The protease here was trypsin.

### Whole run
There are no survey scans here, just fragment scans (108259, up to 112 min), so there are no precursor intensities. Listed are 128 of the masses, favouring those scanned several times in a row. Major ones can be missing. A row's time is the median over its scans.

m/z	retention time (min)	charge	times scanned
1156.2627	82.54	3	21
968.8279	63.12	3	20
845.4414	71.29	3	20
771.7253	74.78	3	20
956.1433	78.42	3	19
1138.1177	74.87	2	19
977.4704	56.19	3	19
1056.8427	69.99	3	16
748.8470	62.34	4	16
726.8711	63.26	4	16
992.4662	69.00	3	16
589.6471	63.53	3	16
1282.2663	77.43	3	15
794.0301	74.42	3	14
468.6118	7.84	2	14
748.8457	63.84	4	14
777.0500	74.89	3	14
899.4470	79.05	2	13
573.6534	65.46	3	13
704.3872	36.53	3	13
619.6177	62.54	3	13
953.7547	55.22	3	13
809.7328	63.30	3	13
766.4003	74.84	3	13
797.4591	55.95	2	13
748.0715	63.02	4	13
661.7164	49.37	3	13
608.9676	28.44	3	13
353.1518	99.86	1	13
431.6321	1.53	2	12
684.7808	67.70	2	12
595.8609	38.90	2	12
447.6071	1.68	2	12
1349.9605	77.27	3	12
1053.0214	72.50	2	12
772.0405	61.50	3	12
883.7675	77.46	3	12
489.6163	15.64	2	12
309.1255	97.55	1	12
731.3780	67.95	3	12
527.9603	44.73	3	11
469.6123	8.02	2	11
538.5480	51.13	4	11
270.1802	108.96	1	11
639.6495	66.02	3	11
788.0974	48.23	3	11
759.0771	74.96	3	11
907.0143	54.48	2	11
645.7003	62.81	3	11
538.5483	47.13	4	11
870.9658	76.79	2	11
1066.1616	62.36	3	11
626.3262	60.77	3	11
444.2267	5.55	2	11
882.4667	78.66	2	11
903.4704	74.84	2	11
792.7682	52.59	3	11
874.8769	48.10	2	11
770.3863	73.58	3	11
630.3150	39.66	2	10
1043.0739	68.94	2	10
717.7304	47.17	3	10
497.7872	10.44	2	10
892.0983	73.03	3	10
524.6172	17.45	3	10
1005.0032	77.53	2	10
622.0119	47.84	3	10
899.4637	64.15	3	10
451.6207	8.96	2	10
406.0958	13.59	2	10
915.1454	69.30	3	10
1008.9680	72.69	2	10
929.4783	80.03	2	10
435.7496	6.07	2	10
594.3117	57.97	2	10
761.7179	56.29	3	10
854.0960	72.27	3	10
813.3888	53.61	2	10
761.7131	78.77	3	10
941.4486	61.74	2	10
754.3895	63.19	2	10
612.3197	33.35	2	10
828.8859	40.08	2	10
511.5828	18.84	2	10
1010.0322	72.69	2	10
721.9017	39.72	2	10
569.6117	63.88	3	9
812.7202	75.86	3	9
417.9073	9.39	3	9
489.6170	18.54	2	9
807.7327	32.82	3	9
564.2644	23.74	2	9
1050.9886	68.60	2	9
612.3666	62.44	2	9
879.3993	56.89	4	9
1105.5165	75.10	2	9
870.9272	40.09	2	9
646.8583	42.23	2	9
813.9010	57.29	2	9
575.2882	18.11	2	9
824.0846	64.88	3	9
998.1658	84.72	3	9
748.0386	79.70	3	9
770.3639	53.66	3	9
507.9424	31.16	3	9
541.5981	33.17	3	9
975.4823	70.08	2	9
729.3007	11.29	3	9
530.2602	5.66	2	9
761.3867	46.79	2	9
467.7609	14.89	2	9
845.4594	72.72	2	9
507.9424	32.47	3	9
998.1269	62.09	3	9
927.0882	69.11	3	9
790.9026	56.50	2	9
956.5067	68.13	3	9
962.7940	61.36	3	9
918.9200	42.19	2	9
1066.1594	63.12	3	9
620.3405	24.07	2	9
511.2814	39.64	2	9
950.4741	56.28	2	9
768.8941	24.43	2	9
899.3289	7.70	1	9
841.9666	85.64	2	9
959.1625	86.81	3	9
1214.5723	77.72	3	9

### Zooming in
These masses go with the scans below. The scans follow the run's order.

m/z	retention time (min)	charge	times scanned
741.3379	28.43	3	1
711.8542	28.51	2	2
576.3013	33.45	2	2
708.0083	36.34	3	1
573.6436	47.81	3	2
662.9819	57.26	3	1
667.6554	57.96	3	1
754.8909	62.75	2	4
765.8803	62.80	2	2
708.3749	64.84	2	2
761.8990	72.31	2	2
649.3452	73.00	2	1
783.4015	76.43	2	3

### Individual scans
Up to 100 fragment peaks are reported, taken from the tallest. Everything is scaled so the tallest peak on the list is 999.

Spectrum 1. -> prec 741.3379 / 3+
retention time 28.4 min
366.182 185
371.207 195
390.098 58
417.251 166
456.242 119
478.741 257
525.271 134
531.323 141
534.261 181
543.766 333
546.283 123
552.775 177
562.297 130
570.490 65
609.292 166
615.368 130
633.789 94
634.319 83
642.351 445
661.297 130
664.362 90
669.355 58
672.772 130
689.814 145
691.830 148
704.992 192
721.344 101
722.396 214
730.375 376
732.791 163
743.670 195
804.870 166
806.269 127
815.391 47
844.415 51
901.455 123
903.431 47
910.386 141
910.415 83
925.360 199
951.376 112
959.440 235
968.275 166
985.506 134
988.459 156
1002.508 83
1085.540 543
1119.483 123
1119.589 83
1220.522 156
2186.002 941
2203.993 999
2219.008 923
Candidate: RADVTVVC(cam)TTC(cam)DNPSEIER (confident)
Fragment ions:
1085.54,b10-H2O+
642.35,b6+
730.38,y6+
543.77,b10-NH3++
959.44,y8+
417.25,y3+
732.79,y12-NH3++
1220.52,y10+
689.81,b12++
525.27,b5-H2O+
661.30,y11++
546.28,y4+
901.46,b8+
1119.48,y9+
1002.51,b9+
844.42,y7+

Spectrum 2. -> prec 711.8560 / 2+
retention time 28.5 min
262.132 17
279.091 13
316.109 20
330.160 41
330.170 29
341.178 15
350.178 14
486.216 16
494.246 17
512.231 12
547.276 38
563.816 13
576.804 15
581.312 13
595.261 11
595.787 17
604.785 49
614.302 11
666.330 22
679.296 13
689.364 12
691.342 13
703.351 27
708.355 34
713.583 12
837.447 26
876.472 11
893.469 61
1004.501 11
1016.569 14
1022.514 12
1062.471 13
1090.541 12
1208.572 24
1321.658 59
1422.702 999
Candidate: TLDAEGKIDFADK (confident)
Fragment ions:
1422.70,parent+
893.47,y8+
1321.66,y12+
604.79,y11++
547.28,y10++
708.36,y6+
330.17,b3+
703.35,parent-NH3++
1208.57,y11+
595.79,y11-H2O++
1022.51,y9+
512.23,b5-H2O+
1090.54,b10+
595.26,y5+
1004.50,y9-H2O+

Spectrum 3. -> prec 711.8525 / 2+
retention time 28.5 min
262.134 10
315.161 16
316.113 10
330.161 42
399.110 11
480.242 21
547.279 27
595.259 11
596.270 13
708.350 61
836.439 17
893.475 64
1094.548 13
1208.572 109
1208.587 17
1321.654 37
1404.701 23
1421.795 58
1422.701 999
The same precursor as scan 2 and at about the same time. The peaks in common include that scan's b3+, y5+, y6+, y8+, y10++, y11+ and y12+.
Candidate: TLDAEGKIDFADK (confident)
Fragment ions:
1422.70,parent+
893.48,y8+
708.35,y6+
330.16,b3+
1321.65,y12+
547.28,y10++
480.24,y4+
1208.59,y11+
836.44,y7+
315.16,y3-H2O+
596.27,y11-NH3++
595.26,y5+
316.11,internal DAE
262.13,y2+

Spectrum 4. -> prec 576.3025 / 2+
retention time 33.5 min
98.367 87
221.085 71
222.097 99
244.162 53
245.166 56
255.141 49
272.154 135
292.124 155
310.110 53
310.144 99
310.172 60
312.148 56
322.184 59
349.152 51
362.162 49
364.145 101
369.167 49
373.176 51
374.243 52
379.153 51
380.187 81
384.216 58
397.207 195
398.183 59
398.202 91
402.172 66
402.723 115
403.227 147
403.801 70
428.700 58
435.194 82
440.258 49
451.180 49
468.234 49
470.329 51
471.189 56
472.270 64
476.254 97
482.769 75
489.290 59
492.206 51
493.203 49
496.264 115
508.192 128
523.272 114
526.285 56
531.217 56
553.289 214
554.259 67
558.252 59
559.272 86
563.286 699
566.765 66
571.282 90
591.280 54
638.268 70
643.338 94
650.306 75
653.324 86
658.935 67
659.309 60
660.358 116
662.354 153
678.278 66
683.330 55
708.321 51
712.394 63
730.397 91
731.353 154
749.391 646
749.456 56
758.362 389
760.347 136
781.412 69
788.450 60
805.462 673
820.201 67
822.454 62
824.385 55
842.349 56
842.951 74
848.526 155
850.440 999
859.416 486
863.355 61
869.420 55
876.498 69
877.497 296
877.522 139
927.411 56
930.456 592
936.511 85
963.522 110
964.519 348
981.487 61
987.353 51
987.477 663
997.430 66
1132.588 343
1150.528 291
Candidate: STLTSVSGFPR (confident)
Fragment ions:
850.44,y8+
563.29,y5+
749.39,y7+
662.35,y6+
403.23,b4+
963.52,y9+
476.25,y4+
255.14,y2-NH3+

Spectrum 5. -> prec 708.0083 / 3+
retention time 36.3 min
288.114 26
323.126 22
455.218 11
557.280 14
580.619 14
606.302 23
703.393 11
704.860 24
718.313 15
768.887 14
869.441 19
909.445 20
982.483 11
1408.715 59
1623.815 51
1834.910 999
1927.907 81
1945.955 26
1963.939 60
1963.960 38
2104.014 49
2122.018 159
Candidate: SAEPNSQYQVDTVKDALEK (probable)
Fragment ions:
1834.91,y16+
2122.02,parent+
1408.72,y12+
1623.82,y14+
1963.96,y17+
288.11,b3+
1945.96,y17-H2O+
704.86,y12++
909.45,y16-NH3++
869.44,y15++
718.31,internal PNSQYQ
557.28,y5-H2O+
768.89,y13++
982.48,y17++
703.39,y6+

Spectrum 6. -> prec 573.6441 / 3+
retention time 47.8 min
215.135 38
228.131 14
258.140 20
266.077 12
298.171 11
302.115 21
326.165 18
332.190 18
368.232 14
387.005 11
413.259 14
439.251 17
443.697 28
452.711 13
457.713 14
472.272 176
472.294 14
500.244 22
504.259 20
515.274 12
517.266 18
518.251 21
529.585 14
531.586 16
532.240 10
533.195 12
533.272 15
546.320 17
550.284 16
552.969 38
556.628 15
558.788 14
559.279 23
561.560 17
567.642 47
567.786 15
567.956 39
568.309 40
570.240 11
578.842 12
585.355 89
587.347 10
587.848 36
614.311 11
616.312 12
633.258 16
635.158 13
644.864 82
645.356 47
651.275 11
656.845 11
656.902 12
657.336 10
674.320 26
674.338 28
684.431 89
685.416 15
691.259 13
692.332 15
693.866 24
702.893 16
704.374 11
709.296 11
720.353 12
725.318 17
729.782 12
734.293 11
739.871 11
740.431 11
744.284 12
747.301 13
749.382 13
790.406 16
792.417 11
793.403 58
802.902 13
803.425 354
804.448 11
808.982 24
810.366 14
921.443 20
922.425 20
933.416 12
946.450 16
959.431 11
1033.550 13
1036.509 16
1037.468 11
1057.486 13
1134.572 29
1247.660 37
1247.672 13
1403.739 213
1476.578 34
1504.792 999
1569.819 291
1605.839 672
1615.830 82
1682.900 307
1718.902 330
Candidate: LTTDDRYGIVLPVEK (confident)
Fragment ions:
1504.79,y13+
1605.84,y14+
803.43,y14++
1403.74,y12+
472.27,y4+
585.36,y5+
684.43,y6+
644.86,y11++
567.64,parent-H2O+++
215.14,b2+
1247.66,b11+
1134.57,b10+
693.87,y12-NH3++
559.28,b10-NH3++
518.25,b9++
922.43,b8+
258.14,y2-H2O+
439.25,internal LPVE
567.79,b10++
228.13,y4-NH3++
558.79,b10-H2O++
452.71,b8-H2O++
578.84,y10-NH3++
298.17,b3-H2O+
587.35,y10++

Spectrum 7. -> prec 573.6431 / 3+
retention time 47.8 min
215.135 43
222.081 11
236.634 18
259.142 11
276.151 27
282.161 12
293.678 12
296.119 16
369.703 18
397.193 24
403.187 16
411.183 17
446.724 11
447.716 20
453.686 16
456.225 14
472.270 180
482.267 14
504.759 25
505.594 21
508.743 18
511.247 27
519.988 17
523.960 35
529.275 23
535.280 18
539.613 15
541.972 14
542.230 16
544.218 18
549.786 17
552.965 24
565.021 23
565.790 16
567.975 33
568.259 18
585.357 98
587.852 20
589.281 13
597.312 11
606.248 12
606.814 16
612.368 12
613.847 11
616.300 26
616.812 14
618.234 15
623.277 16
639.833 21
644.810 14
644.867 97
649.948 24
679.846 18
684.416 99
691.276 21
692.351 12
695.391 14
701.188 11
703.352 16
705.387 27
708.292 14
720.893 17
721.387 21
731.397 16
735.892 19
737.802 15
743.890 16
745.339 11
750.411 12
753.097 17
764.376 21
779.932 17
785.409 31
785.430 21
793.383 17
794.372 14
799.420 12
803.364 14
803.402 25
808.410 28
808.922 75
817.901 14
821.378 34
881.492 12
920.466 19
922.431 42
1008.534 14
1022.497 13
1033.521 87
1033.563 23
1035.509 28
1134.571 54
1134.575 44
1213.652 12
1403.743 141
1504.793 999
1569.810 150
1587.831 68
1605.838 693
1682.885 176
Same precursor as scan 6 and at about the same time. Recurring here: that scan's b10+, y4+, y5+, y6+, y11++, y12+, y13+ and y14+.
Candidate: LTTDDRYGIVLPVEK (confident)
Fragment ions:
1504.79,y13+
1605.84,y14+
472.27,y4+
1403.74,y12+
684.42,y6+
585.36,y5+
644.87,y11++
1587.83,y14-H2O+
1134.58,b10+
215.14,b2+
922.43,b8+
567.98,parent-NH3+++
1035.51,b9+
276.15,y2+
743.89,y13-H2O++

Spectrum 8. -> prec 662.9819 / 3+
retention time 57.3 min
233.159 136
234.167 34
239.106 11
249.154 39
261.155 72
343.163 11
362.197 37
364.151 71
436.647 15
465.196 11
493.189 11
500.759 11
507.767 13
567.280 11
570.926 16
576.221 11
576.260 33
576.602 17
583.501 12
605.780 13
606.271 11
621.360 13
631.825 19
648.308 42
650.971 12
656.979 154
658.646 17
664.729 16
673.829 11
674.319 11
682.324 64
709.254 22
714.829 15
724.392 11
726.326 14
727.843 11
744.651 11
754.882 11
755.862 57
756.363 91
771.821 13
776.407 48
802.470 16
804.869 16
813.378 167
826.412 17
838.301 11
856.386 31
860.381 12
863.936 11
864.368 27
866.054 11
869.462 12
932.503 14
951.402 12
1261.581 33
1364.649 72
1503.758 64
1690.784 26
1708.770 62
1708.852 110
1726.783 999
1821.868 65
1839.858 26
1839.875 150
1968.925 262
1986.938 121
Candidate: FLTDFTEDELKNC(cam)INK (confident)
Fragment ions:
1726.78,b14+
813.38,y13++
656.98,parent-H2O+++
1839.88,y15+
233.16,a2+
1986.94,parent+
756.36,y12++ isotope
261.16,b2+
364.15,internal TDF
1821.87,y15-H2O+
682.32,y11++
1708.77,b14-H2O+
755.86,y12++
776.41,y6+
648.31,y5+
804.87,y13-NH3++
951.40,b8-H2O+
493.19,internal DFTE
465.20,internal TDFT
500.76,y8-H2O++
567.28,y9++
673.83,y11-NH3++

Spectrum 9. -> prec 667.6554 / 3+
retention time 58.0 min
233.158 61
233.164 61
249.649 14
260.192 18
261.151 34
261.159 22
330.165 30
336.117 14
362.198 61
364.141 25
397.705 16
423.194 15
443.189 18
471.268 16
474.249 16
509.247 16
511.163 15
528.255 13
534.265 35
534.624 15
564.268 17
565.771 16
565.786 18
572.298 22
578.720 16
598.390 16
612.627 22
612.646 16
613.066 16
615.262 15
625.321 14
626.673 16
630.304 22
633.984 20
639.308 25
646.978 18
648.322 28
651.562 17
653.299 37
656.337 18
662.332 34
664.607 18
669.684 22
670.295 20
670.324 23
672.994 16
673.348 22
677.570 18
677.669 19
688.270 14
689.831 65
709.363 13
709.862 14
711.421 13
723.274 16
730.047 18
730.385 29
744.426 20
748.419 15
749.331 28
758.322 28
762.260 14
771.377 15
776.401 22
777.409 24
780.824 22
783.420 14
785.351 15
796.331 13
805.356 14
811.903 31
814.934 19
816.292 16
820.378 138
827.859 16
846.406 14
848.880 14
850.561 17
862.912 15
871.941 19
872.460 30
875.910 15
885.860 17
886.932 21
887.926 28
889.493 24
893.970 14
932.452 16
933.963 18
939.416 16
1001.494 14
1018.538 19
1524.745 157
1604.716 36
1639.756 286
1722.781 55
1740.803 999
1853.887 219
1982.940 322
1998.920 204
Candidate: FLTDFTED(me)ELKNC(cam)INK (possible); alternatively FLTDFTE(me)DELKNC(cam)INK (unlikely); alternatively FLTD(me)FTEDELKNC(cam)INK (unlikely)
Fragment ions, assuming the first:
1740.80,b14+
1639.76,y13+
1853.89,y15+
1524.75,y12+
820.38,y13++
233.16,a2+
1722.78,b14-H2O+
534.27,y4+
330.17,internal LTD
872.46,y7-NH3+
648.32,y5+
889.49,y7+
776.40,y6+
261.16,b2+
630.30,y10-NH3++
1018.54,y8+
565.79,y9-NH3++
805.36,b13-H2O++
1001.49,y8-NH3+

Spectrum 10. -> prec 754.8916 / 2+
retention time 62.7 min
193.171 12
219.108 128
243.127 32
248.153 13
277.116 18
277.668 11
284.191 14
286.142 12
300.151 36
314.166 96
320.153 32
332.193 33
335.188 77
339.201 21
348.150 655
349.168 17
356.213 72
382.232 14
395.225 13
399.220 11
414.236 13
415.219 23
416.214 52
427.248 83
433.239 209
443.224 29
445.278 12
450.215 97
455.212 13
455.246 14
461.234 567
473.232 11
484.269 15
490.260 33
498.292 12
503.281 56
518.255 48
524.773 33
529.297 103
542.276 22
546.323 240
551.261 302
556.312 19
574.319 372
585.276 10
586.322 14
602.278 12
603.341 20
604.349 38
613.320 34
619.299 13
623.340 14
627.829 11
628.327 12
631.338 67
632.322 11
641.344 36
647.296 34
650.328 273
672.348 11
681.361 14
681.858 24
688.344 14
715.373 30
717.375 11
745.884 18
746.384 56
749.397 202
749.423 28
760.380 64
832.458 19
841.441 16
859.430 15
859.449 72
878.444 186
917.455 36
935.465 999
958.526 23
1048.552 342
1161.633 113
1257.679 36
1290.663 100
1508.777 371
Candidate: FAELLGEVVTDSTK (confident)
Fragment ions:
935.47,y9+
348.15,b3+
461.23,b4+
574.32,b5+
1508.78,parent+
1048.55,y10+
551.26,y5+
650.33,y6+
546.32,a5+
433.24,a4+
749.40,y7+
878.44,y8+
219.11,b2+
1161.63,y11+
1290.66,y12+
450.22,y4+
314.17,internal AEL
427.25,internal AELL
335.19,y3+
859.45,b8+
356.21,internal ELL
631.34,b6+
760.38,b7+
746.38,parent-NH3++
917.46,y9-H2O+
300.15,internal LGE
613.32,b6-H2O+
524.77,y10++
320.15,a3+
443.22,b4-H2O+
958.53,b9+
603.34,a6+
556.31,b5-H2O+
745.88,parent-H2O++
841.44,b8-H2O+
681.36,y13++
248.15,y2+
632.32,y6-H2O+
672.35,y13-H2O++
399.22,internal LGEV

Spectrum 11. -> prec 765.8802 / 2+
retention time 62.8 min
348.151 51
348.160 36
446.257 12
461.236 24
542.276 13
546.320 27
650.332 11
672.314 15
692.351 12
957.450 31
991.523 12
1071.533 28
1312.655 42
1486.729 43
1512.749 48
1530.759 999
Candidate: FAELLGEVVTDSTK, carrying a sodium ion in place of a proton (+21.982 Da) at an undetermined site (possible)
Fragment ions:
1530.76,parent+
1312.66,y12+
348.16,b3+
957.45,y9+
461.24,b4+
692.35,y13++
650.33,y6+

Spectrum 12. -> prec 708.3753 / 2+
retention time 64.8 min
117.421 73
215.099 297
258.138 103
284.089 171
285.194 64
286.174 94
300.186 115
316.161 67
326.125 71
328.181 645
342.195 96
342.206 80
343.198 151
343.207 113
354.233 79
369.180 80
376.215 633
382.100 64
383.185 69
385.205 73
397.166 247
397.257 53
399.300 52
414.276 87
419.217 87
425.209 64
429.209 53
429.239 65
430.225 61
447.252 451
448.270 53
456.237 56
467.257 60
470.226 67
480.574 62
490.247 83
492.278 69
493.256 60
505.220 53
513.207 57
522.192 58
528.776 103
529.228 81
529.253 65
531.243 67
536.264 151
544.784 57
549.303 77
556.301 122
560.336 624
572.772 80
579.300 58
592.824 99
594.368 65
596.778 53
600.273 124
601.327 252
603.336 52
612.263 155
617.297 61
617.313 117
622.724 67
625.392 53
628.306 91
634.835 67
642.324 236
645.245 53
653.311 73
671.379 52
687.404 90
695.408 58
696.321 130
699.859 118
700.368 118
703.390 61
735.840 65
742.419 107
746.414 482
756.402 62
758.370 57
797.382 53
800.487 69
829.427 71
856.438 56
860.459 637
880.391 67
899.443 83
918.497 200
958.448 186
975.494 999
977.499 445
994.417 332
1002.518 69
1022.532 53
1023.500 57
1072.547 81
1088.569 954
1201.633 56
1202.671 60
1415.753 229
Candidate: DVIIDNWLATQK (confident)
Fragment ions:
975.49,y8+
1088.57,y9+
328.18,b3+
860.46,y7+
376.22,y3+
560.34,y5+
746.41,y6+
447.25,y4+
215.10,b2+
601.33,y10++
958.45,y8-NH3+
536.26,y9-NH3++
556.30,b5+
699.86,parent-NH3++
300.19,a3+
258.14,y2-NH3+
592.82,y10-NH3++
286.17,internal LAT
653.31,b6-NH3+
429.24,y4-H2O+
430.23,y4-NH3+
544.78,y9++
1023.50,b9-NH3+
1201.63,y10+
1022.53,b9-H2O+

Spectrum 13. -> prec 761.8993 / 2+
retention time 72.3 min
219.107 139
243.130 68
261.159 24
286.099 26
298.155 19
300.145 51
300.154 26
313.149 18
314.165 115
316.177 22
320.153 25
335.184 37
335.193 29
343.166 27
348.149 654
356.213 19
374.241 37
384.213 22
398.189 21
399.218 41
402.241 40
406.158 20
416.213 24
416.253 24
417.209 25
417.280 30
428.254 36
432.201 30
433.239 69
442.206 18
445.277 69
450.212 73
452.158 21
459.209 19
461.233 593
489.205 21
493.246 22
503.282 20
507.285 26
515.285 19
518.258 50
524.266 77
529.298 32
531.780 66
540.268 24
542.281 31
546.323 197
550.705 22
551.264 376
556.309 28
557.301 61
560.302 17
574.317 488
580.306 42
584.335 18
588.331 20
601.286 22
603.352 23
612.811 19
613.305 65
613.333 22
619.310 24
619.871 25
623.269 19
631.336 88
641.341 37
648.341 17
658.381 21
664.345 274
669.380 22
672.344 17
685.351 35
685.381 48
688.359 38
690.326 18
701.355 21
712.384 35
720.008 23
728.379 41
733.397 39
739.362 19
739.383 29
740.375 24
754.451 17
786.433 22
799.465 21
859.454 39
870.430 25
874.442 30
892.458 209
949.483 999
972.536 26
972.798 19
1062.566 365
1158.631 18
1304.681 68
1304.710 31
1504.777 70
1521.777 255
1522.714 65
Candidate: unidentified

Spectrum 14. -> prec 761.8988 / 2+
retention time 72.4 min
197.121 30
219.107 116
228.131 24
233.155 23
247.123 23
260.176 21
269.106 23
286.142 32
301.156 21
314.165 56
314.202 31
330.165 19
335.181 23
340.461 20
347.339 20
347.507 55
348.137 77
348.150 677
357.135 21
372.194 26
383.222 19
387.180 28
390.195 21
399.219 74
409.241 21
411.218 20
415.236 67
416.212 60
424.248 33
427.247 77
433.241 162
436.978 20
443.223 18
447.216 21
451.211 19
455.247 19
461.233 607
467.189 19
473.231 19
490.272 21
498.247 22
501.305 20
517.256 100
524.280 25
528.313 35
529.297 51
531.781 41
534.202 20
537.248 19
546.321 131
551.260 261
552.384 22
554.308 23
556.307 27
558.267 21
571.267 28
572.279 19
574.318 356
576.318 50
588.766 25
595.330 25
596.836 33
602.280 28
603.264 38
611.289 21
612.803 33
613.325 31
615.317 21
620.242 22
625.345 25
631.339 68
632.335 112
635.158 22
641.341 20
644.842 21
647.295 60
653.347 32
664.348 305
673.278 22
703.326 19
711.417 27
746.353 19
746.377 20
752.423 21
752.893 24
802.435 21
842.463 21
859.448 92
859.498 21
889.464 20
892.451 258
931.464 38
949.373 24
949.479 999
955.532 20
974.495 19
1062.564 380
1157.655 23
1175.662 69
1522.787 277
Candidate: unidentified

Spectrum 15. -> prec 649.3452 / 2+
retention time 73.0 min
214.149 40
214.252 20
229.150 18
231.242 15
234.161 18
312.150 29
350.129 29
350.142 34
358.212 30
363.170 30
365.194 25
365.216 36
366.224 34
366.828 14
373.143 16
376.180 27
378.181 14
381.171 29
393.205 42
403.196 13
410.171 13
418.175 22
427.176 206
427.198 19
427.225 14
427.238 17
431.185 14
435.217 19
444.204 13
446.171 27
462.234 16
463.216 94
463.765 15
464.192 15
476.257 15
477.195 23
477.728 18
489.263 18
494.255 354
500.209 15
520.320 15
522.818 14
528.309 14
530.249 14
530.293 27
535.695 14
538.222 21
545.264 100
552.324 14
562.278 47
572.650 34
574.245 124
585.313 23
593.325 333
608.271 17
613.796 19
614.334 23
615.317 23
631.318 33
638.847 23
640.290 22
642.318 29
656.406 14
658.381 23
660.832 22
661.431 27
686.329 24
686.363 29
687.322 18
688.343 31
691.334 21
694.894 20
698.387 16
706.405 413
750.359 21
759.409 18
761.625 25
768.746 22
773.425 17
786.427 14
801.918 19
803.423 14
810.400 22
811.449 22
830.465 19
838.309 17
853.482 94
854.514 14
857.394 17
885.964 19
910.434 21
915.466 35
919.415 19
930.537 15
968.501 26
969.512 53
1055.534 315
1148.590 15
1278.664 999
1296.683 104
Candidate: QISDFLVEFAK via the M+1 peak (confident)
Fragment ions:
706.41,y6+
494.26,y4+
593.33,y5+
1055.53,y9+
427.18,b4-NH3+
574.25,b5-NH3+
853.48,y7+
463.22,internal ISDF
969.51,y8+ isotope
365.22,y3+
312.15,b3-NH3+
350.13,internal SDF
968.50,y8+
489.26,internal FLVE
687.32,b6-NH3+
427.24,y7++
803.42,b7+
444.20,b4+

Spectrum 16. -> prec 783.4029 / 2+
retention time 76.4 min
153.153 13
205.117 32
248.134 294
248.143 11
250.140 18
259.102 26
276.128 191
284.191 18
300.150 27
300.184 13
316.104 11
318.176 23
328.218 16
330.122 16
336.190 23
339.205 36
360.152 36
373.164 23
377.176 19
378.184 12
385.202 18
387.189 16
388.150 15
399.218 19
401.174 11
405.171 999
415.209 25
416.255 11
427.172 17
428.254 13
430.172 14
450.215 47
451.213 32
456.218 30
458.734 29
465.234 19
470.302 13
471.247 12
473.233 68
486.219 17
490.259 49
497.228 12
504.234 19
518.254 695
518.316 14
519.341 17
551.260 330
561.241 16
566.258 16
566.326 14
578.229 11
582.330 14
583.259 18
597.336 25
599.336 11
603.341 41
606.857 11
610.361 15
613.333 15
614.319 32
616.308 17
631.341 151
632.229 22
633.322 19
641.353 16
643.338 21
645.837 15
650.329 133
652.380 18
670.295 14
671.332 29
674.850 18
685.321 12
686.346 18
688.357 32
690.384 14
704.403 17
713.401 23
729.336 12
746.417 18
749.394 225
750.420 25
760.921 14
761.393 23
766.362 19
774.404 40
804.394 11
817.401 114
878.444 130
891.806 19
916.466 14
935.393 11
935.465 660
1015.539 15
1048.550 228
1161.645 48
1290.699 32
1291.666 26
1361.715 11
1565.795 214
Against scan 10, this peptide measures about 57.02 Da heavier. Shared peaks include that scan's y4+, y5+, y6+, y7+, y8+, y9+, y10+ and y11+. Moved by the same mass: that scan's b2+ to 276.13, b3+ to 405.17, b4+ to 518.25, b5+ to 631.34, b6+ to 688.36.
Candidate: (cam)-FAELLGEVVTDSTK (probable)
Fragment ions:
405.17,b3+
518.25,b4+
935.47,y9+
551.26,y5+
1048.55,y10+
749.39,y7+
1565.80,parent+
276.13,b2+
631.34,b5+
650.33,y6+
878.44,y8+
817.40,b7+
490.26,a4+
1161.65,y11+
450.22,y4+
603.34,a5+
774.40,parent-H2O++
688.36,b6+
300.15,internal LGE
399.22,internal LGEV
377.18,a3+
385.20,internal GEVV
613.33,b5-H2O+
1015.54,b9+
645.84,y12++
916.47,b8+
1361.72,y13+
248.14,a2+

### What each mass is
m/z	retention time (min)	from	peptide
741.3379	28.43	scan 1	RADVTVVC(cam)TTC(cam)DNPSEIER
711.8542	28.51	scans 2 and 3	TLDAEGKIDFADK
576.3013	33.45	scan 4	STLTSVSGFPR
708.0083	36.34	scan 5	SAEPNSQYQVDTVKDALEK
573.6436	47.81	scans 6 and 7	LTTDDRYGIVLPVEK
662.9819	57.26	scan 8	FLTDFTEDELKNC(cam)INK
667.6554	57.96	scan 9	FLTDFTED(me)ELKNC(cam)INK (site uncertain)
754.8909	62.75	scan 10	FAELLGEVVTDSTK
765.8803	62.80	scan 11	FAELLGEVVTDSTK plus a sodium ion in place of a proton (+21.982 Da), site not determined (only a guess)
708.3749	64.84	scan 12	DVIIDNWLATQK
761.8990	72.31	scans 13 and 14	unknown
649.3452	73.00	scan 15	QISDFLVEFAK via the M+1 peak
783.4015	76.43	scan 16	(cam)-FAELLGEVVTDSTK